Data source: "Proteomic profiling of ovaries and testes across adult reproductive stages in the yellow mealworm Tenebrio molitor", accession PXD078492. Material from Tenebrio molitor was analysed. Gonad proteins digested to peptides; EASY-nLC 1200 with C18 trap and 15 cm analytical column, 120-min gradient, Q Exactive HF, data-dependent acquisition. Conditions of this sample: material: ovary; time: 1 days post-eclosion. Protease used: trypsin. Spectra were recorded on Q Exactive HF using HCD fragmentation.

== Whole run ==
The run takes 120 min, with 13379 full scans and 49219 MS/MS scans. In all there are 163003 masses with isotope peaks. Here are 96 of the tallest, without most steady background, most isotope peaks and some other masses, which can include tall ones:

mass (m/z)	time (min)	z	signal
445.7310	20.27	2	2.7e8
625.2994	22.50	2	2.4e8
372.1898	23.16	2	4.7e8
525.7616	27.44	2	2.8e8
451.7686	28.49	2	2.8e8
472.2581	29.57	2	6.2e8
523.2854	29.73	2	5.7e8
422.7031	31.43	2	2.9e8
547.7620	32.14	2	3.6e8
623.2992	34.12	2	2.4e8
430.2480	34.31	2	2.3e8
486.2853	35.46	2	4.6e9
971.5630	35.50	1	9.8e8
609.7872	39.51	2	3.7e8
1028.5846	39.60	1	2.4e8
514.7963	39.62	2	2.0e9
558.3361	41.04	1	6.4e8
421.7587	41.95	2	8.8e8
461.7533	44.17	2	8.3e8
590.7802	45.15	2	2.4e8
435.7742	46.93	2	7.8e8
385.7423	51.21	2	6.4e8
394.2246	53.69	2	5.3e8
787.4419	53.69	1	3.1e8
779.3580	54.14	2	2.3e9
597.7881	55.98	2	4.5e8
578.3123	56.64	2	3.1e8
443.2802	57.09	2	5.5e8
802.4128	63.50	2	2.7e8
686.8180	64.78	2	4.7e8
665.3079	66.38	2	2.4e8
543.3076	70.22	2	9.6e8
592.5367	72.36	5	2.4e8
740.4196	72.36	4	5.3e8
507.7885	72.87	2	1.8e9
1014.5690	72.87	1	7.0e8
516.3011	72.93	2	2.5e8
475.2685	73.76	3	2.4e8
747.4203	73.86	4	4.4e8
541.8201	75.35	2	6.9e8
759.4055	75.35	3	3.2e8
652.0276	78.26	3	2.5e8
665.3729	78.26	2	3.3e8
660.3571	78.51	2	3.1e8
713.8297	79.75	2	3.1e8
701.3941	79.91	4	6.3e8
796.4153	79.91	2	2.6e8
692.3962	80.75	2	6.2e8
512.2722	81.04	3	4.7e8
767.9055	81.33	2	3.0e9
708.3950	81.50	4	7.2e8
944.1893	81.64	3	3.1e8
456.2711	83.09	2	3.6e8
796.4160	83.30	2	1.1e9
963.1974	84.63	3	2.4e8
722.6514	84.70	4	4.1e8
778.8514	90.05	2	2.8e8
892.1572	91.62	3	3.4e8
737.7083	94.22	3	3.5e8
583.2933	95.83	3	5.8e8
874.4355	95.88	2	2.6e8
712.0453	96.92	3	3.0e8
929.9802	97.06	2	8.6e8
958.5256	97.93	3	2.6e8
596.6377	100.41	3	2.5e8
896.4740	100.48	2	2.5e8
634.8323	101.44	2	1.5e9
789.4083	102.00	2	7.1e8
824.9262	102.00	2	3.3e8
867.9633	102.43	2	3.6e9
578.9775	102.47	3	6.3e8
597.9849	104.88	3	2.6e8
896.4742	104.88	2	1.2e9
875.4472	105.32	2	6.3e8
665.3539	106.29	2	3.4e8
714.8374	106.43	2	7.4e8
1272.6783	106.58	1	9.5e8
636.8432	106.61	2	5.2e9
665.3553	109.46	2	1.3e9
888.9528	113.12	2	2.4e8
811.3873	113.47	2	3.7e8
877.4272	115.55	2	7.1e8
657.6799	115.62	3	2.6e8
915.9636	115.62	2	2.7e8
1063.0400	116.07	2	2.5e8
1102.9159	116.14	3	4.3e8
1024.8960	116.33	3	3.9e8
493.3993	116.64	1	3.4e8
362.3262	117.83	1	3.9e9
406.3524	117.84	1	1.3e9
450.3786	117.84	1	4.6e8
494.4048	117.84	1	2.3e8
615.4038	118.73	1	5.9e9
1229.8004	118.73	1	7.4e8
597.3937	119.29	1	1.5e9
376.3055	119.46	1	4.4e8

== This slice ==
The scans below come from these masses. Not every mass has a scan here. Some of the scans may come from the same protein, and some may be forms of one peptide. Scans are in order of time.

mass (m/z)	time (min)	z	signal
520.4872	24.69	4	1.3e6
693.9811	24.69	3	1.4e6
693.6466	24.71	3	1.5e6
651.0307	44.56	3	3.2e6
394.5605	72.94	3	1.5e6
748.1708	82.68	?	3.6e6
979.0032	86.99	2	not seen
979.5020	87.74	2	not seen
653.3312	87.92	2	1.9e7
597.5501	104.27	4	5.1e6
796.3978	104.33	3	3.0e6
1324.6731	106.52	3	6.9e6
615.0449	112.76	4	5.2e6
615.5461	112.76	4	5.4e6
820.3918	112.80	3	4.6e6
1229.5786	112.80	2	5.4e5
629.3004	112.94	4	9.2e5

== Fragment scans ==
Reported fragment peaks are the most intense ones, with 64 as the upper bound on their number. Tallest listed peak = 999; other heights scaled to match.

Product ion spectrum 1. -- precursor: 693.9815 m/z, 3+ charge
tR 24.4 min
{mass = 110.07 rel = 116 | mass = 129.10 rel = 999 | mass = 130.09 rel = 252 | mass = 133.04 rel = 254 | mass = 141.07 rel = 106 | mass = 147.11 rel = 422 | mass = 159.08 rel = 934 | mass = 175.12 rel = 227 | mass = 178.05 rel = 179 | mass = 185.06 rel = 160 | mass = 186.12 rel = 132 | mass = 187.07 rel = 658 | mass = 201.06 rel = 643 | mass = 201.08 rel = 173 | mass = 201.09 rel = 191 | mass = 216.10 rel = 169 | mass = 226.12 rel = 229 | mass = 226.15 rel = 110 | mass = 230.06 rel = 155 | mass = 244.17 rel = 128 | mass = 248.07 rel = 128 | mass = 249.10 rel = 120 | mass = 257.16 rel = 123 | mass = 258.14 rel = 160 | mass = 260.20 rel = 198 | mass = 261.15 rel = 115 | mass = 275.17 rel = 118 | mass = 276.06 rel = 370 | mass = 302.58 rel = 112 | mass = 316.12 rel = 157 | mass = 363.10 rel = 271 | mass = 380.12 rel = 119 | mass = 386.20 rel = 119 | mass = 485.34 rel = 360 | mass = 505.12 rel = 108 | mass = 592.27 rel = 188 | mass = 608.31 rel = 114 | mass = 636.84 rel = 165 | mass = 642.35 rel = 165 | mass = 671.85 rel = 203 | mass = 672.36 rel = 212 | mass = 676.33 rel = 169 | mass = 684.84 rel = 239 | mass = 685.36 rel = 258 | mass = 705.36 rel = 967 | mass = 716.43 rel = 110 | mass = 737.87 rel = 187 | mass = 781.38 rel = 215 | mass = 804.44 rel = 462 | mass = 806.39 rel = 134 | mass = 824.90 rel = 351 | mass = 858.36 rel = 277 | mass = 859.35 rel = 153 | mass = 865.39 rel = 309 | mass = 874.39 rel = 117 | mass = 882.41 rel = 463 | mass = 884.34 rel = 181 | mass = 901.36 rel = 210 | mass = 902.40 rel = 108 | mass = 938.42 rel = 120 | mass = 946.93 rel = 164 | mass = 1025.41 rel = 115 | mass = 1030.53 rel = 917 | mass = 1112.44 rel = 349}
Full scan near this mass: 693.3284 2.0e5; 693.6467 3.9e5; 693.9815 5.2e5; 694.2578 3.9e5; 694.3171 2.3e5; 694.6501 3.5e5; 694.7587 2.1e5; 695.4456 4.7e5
Likeliest peptide: DAEDSSSDNKPEPEQFRK selected as M+1
Chance of being right: 99%
Protein: RRM domain-containing protein (GEV33_013649, A0A8J6H6V5)
Labelled peaks: 129.10 is y1-H2O+, 130.09 is y1-NH3+, 147.11 is y1+, 159.08 is a2+, 187.07 is b2+, 316.12 is b3+, 636.84 is y10++, 737.87 is y12++, 781.38 is y13++, 804.44 is y6+, 824.90 is y14++, 882.41 is y15++, 938.42 is y16-NH3++, 946.93 is y16++, 1030.53 is y8+

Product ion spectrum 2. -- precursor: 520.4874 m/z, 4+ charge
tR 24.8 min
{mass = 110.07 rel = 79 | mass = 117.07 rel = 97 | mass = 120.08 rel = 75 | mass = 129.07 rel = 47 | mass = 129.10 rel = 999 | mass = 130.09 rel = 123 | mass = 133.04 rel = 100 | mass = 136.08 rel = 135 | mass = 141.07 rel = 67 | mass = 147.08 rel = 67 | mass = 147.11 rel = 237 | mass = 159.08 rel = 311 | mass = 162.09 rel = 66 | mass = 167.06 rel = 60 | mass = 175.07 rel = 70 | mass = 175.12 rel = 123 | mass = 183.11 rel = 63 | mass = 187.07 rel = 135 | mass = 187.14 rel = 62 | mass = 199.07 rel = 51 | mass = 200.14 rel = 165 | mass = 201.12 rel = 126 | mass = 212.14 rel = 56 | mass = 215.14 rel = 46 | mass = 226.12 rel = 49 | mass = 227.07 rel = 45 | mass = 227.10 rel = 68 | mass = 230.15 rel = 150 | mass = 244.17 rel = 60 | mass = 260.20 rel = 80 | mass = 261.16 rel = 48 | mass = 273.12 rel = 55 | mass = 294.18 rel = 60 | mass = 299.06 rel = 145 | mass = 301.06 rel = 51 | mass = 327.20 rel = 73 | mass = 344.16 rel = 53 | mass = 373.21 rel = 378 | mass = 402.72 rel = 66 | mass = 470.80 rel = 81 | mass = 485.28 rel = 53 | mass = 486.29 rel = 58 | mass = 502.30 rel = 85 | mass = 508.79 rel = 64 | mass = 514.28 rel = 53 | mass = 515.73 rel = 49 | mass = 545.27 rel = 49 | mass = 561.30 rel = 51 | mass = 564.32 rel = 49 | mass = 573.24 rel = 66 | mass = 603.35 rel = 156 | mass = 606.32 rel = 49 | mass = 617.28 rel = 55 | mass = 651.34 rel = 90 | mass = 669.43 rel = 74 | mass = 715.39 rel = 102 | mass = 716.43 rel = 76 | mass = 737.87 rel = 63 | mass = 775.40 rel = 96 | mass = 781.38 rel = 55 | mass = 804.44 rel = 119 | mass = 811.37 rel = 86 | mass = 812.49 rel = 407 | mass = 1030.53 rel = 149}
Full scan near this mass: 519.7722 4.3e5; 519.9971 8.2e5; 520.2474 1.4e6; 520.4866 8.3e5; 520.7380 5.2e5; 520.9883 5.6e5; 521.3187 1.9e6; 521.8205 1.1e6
Likeliest peptide: DAEDSSSDNKPEPEQFRK
Chance of being right: 90%
Protein: RRM domain-containing protein (GEV33_013649, A0A8J6H6V5)
Labelled peaks: 120.08 is immonium F, 129.10 is y1-H2O+, 130.09 is y1-NH3+, 147.11 is y1+, 159.08 is a2+, 187.07 is b2+, 402.72 is y6++, 737.87 is y12++, 781.38 is y13++, 804.44 is y6+, 1030.53 is y8+

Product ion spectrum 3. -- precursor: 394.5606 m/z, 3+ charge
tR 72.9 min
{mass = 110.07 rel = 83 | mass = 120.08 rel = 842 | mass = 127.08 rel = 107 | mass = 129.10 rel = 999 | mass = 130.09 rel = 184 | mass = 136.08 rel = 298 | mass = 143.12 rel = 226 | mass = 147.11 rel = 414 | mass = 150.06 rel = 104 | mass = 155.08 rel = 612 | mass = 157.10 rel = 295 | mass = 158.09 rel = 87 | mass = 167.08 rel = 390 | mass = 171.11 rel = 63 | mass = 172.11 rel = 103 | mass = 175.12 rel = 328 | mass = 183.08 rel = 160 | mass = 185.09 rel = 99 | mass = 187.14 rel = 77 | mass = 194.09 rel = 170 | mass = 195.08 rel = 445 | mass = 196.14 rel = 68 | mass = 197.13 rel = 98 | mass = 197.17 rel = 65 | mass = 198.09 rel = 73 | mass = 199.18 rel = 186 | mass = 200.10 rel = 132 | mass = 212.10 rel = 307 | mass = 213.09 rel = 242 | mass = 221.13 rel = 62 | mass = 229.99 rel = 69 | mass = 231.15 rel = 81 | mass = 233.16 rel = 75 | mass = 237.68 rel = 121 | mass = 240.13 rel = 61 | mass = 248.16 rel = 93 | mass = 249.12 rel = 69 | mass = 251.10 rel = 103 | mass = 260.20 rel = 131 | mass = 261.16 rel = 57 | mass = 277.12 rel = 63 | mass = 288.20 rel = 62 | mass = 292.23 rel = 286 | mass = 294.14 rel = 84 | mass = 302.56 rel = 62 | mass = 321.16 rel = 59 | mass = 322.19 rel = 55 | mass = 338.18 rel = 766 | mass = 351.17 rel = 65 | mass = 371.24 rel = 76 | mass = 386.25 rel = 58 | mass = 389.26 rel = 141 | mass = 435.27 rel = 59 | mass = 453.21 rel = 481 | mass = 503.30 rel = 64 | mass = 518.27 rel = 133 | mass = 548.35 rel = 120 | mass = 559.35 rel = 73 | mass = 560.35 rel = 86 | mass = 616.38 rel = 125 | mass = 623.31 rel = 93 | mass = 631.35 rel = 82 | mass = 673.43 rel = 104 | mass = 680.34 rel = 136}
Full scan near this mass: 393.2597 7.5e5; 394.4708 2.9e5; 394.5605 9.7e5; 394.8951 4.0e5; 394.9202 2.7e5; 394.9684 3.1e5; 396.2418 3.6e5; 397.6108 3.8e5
Likeliest peptide: KLFIGGLDYR
Chance of being right: 99%
Protein: RRM domain-containing protein (GEV33_013649, A0A8J6H6V5)
Labelled peaks: 120.08 is immonium F, 136.08 is immonium Y, 158.09 is y1-NH3+, 175.12 is y1+, 321.16 is y2-NH3+, 338.18 is y2+, 371.24 is b3-H2O+, 389.26 is b3+, 453.21 is y3+, 616.38 is b6+, 623.31 is y5+, 680.34 is y6+

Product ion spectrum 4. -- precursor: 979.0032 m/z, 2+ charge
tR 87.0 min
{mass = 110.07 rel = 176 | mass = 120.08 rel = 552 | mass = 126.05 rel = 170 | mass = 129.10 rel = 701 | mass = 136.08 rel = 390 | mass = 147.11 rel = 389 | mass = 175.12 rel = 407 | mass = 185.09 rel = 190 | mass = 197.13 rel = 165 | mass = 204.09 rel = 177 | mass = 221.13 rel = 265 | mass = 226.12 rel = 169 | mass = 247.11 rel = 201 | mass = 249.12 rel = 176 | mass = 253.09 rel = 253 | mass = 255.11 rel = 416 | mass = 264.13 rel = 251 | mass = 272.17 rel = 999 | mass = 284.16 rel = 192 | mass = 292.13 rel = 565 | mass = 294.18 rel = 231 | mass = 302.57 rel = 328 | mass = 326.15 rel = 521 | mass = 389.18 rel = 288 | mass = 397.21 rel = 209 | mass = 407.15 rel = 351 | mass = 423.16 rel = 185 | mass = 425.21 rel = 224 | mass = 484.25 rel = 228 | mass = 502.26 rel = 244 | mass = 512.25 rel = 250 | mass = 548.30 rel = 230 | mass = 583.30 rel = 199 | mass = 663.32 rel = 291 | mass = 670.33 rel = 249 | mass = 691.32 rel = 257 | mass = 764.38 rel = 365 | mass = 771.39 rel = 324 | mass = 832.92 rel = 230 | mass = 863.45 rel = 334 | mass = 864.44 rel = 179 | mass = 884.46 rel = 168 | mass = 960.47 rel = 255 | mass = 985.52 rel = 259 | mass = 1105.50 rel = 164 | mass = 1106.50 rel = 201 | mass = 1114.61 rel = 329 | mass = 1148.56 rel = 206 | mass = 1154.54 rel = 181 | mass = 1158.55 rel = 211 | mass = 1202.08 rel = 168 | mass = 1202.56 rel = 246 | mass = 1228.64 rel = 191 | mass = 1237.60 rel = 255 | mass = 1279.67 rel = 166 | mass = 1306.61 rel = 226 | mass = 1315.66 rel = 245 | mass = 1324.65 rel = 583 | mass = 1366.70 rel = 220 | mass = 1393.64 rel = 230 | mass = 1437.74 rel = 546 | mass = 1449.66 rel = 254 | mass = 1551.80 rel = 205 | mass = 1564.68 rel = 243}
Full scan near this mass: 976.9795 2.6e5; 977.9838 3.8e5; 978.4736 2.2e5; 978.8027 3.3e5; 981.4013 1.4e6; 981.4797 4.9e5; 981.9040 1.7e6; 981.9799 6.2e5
Likeliest peptide: TFGTILSC(cam)TIVTDKDTGK
Chance of being right: 99%
Protein: RRM domain-containing protein (GEV33_013649, A0A8J6H6V5)
Labelled peaks: 120.08 is immonium F, 129.10 is y1-H2O+, 147.11 is y1+, 221.13 is a2+, 249.12 is b2+, 389.18 is b4-H2O+, 502.26 is b5-H2O+, 548.30 is y5+, 663.32 is y6+, 764.38 is y7+, 863.45 is y8+, 1237.60 is y11+, 1306.61 is y12-H2O+, 1324.65 is y12+, 1437.74 is y13+

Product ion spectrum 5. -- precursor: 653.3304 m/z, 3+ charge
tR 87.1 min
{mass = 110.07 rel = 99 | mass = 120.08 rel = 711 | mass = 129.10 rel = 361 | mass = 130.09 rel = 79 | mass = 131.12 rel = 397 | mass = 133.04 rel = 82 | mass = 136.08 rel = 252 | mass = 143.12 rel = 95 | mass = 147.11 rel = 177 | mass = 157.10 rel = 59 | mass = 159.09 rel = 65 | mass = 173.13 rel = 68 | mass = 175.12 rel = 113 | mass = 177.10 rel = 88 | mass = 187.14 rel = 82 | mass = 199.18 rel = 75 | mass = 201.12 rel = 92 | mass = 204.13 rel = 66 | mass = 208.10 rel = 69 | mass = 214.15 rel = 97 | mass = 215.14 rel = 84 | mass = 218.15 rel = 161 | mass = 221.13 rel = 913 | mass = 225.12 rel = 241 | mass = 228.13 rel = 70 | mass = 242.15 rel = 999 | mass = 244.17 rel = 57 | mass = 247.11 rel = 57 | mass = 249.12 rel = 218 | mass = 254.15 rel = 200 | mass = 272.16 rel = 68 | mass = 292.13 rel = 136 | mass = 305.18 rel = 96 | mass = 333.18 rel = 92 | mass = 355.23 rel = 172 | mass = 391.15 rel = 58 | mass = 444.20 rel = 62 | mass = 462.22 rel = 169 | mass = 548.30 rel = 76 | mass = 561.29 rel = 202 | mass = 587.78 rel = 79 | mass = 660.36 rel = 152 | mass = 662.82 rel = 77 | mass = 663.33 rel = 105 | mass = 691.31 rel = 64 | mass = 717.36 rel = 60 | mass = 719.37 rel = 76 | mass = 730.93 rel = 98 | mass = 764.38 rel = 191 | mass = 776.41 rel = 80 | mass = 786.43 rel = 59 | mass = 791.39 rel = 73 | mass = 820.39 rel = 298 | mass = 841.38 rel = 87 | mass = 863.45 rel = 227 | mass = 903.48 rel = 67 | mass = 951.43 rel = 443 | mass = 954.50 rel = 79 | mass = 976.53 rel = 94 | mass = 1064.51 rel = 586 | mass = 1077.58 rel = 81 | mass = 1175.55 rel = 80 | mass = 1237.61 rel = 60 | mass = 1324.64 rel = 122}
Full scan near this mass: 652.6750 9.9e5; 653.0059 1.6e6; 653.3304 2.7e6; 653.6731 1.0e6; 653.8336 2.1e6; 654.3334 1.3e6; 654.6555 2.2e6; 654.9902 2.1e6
Likeliest peptide: TFGTILSC(cam)TIVTDKDTGK selected as M+1
Chance of being right: 90%
Protein: RRM domain-containing protein (GEV33_013649, A0A8J6H6V5)
Labelled peaks: 120.08 is immonium F, 129.10 is y1-H2O+, 130.09 is y1-NH3+, 133.04 is immonium C(cam), 147.11 is y1+, 204.13 is y2+, 221.13 is a2+, 249.12 is b2+, 254.15 is internal GTI-H2O, 272.16 is internal GTI, 305.18 is y3+, 548.30 is y5+, 662.82 is y12++, 663.33 is y6+, 719.37 is y13++, 764.38 is y7+, 863.45 is y8+, 976.53 is y9+, 1077.58 is y10+, 1237.61 is y11+, 1324.64 is y12+

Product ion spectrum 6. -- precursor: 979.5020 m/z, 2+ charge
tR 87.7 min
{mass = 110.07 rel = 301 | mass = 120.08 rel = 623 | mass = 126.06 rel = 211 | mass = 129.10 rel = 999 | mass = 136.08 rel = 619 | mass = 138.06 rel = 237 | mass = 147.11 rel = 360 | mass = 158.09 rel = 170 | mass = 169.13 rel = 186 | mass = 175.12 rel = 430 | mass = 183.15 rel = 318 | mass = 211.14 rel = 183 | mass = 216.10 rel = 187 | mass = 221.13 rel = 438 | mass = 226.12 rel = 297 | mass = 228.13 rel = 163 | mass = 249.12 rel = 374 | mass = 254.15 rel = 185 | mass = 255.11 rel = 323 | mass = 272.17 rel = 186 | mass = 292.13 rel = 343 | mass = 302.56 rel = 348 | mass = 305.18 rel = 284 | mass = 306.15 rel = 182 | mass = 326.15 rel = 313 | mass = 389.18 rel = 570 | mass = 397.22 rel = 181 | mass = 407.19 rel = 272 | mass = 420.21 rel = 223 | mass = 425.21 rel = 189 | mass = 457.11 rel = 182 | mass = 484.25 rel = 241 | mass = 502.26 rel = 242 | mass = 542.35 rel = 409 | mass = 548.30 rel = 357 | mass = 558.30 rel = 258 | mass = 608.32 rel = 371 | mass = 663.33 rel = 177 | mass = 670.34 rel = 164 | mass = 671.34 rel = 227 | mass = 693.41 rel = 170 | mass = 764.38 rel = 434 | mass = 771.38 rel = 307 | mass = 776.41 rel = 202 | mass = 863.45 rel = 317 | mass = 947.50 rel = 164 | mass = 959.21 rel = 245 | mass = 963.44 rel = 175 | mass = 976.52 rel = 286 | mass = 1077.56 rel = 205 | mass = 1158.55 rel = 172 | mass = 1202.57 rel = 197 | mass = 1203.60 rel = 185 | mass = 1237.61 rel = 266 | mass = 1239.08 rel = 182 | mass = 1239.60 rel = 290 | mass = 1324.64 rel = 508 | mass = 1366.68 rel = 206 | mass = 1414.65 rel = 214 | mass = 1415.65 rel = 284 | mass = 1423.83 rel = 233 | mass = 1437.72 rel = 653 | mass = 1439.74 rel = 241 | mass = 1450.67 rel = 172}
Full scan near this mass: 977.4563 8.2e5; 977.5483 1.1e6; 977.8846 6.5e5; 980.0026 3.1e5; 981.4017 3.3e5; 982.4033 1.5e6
Likeliest peptide: TFGTILSC(cam)TIVTDKDTGK selected as M+1
Chance of being right: 99%
Protein: RRM domain-containing protein (GEV33_013649, A0A8J6H6V5)
Labelled peaks: 120.08 is immonium F, 129.10 is y1-H2O+, 147.11 is y1+, 221.13 is a2+, 249.12 is b2+, 305.18 is y3+, 306.15 is b3+, 389.18 is b4-H2O+, 407.19 is b4+, 420.21 is y4+, 502.26 is b5-H2O+, 548.30 is y5+, 663.33 is y6+, 764.38 is y7+, 863.45 is y8+, 976.52 is y9+, 1077.56 is y10+, 1237.61 is y11+, 1324.64 is y12+, 1437.72 is y13+

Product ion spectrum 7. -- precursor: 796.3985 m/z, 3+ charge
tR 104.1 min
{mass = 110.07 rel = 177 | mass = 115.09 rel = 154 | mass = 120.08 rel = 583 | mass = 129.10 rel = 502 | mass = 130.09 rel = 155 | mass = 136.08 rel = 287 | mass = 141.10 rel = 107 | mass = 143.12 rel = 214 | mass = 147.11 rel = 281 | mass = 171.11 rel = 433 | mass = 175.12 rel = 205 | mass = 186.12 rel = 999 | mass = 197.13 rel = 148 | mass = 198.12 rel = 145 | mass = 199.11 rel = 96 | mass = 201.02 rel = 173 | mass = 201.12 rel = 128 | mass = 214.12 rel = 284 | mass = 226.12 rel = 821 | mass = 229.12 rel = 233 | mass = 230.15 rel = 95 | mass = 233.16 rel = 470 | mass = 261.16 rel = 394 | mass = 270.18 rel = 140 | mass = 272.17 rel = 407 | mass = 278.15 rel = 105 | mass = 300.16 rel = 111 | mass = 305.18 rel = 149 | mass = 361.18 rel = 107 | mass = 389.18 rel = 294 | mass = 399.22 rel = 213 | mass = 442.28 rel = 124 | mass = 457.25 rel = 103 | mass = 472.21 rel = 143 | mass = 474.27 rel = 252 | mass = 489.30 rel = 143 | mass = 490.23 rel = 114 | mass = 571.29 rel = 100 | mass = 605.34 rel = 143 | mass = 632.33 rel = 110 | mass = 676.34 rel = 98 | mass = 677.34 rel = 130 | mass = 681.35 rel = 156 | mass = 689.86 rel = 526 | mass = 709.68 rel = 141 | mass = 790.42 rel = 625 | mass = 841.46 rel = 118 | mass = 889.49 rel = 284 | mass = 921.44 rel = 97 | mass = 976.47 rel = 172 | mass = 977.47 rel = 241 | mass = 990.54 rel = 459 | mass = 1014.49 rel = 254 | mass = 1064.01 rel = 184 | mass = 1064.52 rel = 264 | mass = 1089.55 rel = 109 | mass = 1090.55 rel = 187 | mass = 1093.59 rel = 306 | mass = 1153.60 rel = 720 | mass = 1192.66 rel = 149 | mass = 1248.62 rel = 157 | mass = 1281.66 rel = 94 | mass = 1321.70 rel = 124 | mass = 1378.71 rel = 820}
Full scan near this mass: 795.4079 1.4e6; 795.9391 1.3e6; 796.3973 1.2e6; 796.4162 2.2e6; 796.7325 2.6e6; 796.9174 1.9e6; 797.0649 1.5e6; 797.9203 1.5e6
Likeliest peptide: LFVGGLKDDVEEEDLRDYFK
Chance of being right: 90%
Protein: RRM domain-containing protein (GEV33_013649, A0A8J6H6V5)
Labelled peaks: 120.08 is immonium F, 129.10 is y1-H2O+, 130.09 is y1-NH3+, 136.08 is immonium Y, 147.11 is y1+, 214.12 is internal VGG, 233.16 is a2+, 261.16 is b2+, 457.25 is y3+, 474.27 is b5+, 709.68 is y18+++, 841.46 is y6+, 977.47 is y16-NH3++, 1014.49 is y17++, 1064.01 is y18++, 1064.52 is y18++ isotope
Likely interfering peptide: ITQSAINWMALADR/2 at m/z 795.41, with 175.12 is y1+, 361.18 is y3+, 676.34 is y6+, 976.47 is y8+, 1089.55 is y9+

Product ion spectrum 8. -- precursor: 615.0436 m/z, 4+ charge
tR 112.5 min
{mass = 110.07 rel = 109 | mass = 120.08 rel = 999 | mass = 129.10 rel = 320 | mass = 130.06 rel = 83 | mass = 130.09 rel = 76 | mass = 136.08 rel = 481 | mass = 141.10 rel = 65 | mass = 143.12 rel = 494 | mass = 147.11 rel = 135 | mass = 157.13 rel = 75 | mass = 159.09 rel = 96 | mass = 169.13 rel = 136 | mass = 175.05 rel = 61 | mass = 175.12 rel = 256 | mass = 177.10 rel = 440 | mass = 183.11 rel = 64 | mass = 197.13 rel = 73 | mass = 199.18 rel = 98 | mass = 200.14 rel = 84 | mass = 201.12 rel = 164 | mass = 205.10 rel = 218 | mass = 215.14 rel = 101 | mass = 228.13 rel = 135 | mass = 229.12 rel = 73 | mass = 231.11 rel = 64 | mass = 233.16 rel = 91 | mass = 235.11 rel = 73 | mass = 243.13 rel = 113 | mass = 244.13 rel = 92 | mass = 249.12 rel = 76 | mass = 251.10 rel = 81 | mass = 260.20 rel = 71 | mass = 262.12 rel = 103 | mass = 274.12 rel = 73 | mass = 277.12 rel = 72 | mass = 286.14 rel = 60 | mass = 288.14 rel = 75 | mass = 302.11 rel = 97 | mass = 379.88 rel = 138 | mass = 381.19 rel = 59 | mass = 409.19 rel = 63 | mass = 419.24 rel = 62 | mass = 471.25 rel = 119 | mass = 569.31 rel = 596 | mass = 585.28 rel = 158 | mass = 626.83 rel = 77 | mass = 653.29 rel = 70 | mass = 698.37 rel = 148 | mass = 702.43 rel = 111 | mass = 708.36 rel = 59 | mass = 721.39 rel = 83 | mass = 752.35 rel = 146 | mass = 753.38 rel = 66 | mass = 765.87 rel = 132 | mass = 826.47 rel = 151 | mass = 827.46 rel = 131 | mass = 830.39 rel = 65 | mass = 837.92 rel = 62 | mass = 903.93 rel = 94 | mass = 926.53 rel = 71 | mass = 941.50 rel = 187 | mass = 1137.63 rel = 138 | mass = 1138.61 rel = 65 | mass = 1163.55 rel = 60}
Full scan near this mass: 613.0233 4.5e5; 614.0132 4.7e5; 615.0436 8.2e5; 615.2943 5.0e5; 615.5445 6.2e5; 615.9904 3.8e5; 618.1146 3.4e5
Likeliest peptide: GFGFIEFEDYDPVDKIC(cam)LHR
Chance of being right: 99%
Protein: RRM domain-containing protein (GEV33_013649, A0A8J6H6V5)
Labelled peaks: 110.07 is immonium H, 120.08 is immonium F, 136.08 is immonium Y, 169.13 is internal PV-CO, 175.12 is y1+, 177.10 is a2+, 197.13 is internal PV, 205.10 is b2+, 215.14 is internal IE-CO, 243.13 is internal IE, 244.13 is internal DK, 249.12 is internal EF-CO, 262.12 is b3+, 277.12 is internal EF, 379.88 is y9+++, 381.19 is a4+, 409.19 is b4+, 471.25 is y7++, 569.31 is y9++, 626.83 is y10++, 698.37 is y5+, 708.36 is y11++, 765.87 is y12++, 826.47 is y6+, 830.39 is y13++, 903.93 is y14++, 941.50 is y7+, 1137.63 is y9+

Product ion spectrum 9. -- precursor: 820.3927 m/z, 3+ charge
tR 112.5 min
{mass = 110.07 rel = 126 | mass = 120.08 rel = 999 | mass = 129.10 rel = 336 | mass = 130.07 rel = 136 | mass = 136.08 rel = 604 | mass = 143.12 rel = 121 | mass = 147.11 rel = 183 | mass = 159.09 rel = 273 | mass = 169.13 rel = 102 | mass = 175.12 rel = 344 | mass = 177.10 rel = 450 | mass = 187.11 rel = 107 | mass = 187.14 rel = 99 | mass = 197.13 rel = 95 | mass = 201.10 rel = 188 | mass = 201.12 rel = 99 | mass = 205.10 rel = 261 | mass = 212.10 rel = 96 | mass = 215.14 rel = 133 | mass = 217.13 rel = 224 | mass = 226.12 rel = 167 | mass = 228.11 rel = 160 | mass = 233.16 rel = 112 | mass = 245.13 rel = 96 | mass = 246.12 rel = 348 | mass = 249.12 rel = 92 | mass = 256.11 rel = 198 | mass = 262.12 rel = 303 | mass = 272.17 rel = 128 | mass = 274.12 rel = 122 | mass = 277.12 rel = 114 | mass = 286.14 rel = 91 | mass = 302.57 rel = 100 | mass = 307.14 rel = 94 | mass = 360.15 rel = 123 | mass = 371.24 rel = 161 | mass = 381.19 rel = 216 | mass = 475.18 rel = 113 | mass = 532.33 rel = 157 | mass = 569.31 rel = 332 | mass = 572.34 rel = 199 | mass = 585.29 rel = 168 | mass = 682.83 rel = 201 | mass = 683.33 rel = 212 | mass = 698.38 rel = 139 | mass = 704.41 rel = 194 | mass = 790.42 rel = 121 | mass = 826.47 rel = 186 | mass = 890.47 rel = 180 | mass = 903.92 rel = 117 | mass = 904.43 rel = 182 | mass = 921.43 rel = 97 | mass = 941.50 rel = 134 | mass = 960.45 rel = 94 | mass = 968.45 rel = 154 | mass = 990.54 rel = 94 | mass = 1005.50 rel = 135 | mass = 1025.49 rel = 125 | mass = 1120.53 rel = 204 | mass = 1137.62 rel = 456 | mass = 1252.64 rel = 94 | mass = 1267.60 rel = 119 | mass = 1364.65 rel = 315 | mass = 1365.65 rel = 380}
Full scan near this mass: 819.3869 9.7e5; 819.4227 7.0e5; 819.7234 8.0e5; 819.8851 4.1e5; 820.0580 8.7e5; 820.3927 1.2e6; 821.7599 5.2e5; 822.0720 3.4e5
Likeliest peptide: GFGFIEFEDYDPVDKIC(cam)LHR selected as M+2
Chance of being right: 99%
Protein: RRM domain-containing protein (GEV33_013649, A0A8J6H6V5)
Labelled peaks: 110.07 is immonium H, 120.08 is immonium F, 136.08 is immonium Y, 175.12 is y1+, 177.10 is a2+, 205.10 is b2+, 262.12 is b3+, 569.31 is y9++, 585.29 is y4+, 698.38 is y5+, 826.47 is y6+, 903.92 is y14++, 904.43 is y14++ isotope, 941.50 is y7+, 968.45 is y15++, 1137.62 is y9+, 1252.64 is y10+

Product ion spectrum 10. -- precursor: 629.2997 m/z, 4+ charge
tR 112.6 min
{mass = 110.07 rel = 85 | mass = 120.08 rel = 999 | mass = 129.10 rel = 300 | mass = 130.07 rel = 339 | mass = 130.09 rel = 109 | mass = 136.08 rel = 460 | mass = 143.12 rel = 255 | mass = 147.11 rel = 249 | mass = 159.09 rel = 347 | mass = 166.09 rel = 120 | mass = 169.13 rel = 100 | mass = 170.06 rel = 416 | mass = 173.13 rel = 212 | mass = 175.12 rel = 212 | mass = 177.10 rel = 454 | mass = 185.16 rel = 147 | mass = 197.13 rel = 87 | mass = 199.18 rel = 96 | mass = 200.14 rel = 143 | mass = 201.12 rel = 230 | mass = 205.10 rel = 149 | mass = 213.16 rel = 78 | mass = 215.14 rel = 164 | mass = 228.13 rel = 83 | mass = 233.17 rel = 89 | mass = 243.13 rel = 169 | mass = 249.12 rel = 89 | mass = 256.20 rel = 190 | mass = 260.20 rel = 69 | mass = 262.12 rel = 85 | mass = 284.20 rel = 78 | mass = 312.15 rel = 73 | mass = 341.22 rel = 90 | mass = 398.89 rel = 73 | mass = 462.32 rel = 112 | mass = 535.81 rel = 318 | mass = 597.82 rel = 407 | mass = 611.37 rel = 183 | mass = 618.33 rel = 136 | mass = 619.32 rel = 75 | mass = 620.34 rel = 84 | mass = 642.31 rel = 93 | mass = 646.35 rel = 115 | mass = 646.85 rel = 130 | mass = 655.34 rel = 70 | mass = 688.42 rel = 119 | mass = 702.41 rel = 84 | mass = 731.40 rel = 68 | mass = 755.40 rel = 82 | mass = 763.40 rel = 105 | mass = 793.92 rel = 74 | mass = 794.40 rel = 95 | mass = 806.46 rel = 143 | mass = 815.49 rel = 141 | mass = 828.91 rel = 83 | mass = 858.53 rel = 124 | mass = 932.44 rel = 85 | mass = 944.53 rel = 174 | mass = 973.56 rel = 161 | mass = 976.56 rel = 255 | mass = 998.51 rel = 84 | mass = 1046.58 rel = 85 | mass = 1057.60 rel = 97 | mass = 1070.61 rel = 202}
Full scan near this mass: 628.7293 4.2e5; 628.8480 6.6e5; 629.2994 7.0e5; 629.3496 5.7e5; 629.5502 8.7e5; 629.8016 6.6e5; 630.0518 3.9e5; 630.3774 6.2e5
Likeliest peptide: GFGFIEFEDYDPVDKIC(cam)LH(cam)R
Chance of being right: 40%
Competing matches: anything else (60%)
Protein: RRM domain-containing protein (GEV33_013649, A0A8J6H6V5), if the peptide is right
Labelled peaks: 110.07 is immonium H, 120.08 is immonium F, 136.08 is immonium Y, 175.12 is y1+, 177.10 is a2+, 205.10 is b2+, 262.12 is b3+, 312.15 is internal DPV, 398.89 is y9+++, 597.82 is y9++, 642.31 is y4+, 655.34 is y10++, 755.40 is y5+, 932.44 is y14++, 998.51 is y7+

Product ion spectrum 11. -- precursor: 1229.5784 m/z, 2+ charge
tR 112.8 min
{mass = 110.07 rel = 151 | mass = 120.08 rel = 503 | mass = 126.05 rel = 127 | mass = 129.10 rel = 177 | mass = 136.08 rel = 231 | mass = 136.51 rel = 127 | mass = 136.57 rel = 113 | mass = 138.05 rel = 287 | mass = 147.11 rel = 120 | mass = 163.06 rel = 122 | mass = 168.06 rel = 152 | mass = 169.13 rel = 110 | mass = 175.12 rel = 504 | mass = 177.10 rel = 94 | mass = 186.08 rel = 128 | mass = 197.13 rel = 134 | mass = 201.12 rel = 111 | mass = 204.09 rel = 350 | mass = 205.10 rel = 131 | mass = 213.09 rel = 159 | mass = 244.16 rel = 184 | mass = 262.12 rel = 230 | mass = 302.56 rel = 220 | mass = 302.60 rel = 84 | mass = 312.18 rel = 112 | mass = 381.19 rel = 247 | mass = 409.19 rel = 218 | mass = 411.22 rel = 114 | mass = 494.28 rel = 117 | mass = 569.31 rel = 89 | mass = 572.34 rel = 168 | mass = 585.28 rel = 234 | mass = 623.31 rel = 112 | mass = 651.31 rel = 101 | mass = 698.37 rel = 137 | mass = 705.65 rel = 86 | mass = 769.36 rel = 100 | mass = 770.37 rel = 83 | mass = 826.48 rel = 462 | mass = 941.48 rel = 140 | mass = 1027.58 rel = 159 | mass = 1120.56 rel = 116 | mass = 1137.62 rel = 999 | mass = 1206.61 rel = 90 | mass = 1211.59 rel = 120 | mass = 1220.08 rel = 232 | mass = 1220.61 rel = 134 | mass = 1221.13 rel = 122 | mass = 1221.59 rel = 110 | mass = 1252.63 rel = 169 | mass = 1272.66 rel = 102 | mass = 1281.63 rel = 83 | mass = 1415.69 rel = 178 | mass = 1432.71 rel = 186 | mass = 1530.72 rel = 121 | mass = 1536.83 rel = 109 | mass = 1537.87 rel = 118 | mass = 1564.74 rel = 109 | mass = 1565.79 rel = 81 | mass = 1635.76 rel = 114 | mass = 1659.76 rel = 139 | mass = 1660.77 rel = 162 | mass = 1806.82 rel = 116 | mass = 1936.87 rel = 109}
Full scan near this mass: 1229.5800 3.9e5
Likeliest peptide: GFGFIEFEDYDPVDKIC(cam)LHR selected as M+1
Chance of being right: 99%
Protein: RRM domain-containing protein (GEV33_013649, A0A8J6H6V5)
Labelled peaks: 110.07 is immonium H, 120.08 is immonium F, 136.08 is immonium Y, 169.13 is internal PV-CO, 175.12 is y1+, 177.10 is a2+, 197.13 is internal PV, 205.10 is b2+, 213.09 is internal DP, 262.12 is b3+, 312.18 is y2+, 381.19 is a4+, 409.19 is b4+, 585.28 is y4+, 623.31 is a6+, 651.31 is b6+, 698.37 is y5+, 826.48 is y6+, 941.48 is y7+, 1137.62 is y9+, 1220.08 is precursor-H2O++, 1252.63 is y10+, 1415.69 is y11+, 1530.72 is y12+, 1659.76 is y13+, 1660.77 is y13+ isotope, 1806.82 is y14+

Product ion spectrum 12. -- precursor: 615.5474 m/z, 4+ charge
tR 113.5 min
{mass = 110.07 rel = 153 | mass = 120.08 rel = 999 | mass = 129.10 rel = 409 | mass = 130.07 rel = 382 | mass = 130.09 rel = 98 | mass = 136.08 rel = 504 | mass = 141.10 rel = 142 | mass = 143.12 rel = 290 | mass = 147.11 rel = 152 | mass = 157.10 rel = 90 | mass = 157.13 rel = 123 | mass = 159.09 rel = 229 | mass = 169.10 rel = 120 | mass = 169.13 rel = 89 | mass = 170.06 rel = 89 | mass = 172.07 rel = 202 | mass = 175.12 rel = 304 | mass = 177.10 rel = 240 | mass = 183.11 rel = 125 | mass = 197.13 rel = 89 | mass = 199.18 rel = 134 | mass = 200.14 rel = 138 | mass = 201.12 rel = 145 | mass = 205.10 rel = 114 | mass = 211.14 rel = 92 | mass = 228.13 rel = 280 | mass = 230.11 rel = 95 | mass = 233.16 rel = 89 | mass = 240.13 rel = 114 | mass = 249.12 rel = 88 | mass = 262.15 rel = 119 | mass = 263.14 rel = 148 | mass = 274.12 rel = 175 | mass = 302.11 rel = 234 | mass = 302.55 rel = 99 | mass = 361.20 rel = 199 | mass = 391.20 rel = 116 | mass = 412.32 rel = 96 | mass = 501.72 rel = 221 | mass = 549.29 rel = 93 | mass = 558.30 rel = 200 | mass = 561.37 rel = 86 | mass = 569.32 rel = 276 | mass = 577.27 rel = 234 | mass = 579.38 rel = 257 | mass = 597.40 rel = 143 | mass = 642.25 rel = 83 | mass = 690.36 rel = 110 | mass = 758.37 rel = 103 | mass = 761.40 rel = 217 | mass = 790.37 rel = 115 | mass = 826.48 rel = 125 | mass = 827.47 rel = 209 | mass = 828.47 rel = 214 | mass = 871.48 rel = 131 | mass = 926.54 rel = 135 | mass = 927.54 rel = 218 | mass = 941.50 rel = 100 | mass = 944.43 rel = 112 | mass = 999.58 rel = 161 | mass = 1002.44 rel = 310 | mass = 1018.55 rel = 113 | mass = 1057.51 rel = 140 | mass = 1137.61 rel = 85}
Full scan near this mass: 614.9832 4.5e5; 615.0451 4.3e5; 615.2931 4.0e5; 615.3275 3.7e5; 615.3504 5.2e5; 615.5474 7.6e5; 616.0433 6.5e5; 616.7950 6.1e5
Likeliest peptide: GFGFIEFEDYDPVDKIC(cam)LHR selected as M+2
Chance of being right: 60%
Competing matches: anything else (40%)
Protein: RRM domain-containing protein (GEV33_013649, A0A8J6H6V5), if the peptide is right
Labelled peaks: 110.07 is immonium H, 120.08 is immonium F, 136.08 is immonium Y, 175.12 is y1+, 177.10 is a2+, 205.10 is b2+, 569.32 is y9++, 826.48 is y6+, 941.50 is y7+, 1137.61 is y9+

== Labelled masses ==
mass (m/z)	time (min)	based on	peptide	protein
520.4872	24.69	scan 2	DAEDSSSDNKPEPEQFRK	RRM domain-containing protein (A0A8J6H6V5)
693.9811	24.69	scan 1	DAEDSSSDNKPEPEQFRK selected as M+1	RRM domain-containing protein (A0A8J6H6V5)
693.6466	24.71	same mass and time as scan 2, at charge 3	DAEDSSSDNKPEPEQFRK	RRM domain-containing protein (A0A8J6H6V5)
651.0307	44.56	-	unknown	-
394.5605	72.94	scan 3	KLFIGGLDYR	RRM domain-containing protein (A0A8J6H6V5)
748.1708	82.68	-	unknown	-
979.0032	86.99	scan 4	TFGTILSC(cam)TIVTDKDTGK	RRM domain-containing protein (A0A8J6H6V5)
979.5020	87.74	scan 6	TFGTILSC(cam)TIVTDKDTGK selected as M+1	RRM domain-containing protein (A0A8J6H6V5)
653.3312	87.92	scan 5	TFGTILSC(cam)TIVTDKDTGK selected as M+1	RRM domain-containing protein (A0A8J6H6V5)
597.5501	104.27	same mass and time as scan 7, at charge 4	LFVGGLKDDVEEEDLRDYFK	RRM domain-containing protein (A0A8J6H6V5)
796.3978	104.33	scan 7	LFVGGLKDDVEEEDLRDYFK	RRM domain-containing protein (A0A8J6H6V5)
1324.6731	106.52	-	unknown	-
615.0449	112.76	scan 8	GFGFIEFEDYDPVDKIC(cam)LHR	RRM domain-containing protein (A0A8J6H6V5)
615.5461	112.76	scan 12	GFGFIEFEDYDPVDKIC(cam)LHR selected as M+2 (uncertain)	RRM domain-containing protein (A0A8J6H6V5), if the peptide is right
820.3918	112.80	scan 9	GFGFIEFEDYDPVDKIC(cam)LHR selected as M+2	RRM domain-containing protein (A0A8J6H6V5)
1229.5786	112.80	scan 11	GFGFIEFEDYDPVDKIC(cam)LHR selected as M+1	RRM domain-containing protein (A0A8J6H6V5)
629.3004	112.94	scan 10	GFGFIEFEDYDPVDKIC(cam)LH(cam)R (only a guess)	RRM domain-containing protein (A0A8J6H6V5), if the peptide is right

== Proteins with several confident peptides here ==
- Scans 1, 2, 3, 4, 5, 6, 7, 8, 9 and 11: 5 peptides of RRM domain-containing protein (GEV33_013649, A0A8J6H6V5). These scans cover residues 4-30, 113-150 and 153-172 of its 342 residues. Scans 10 and 12 may belong here too.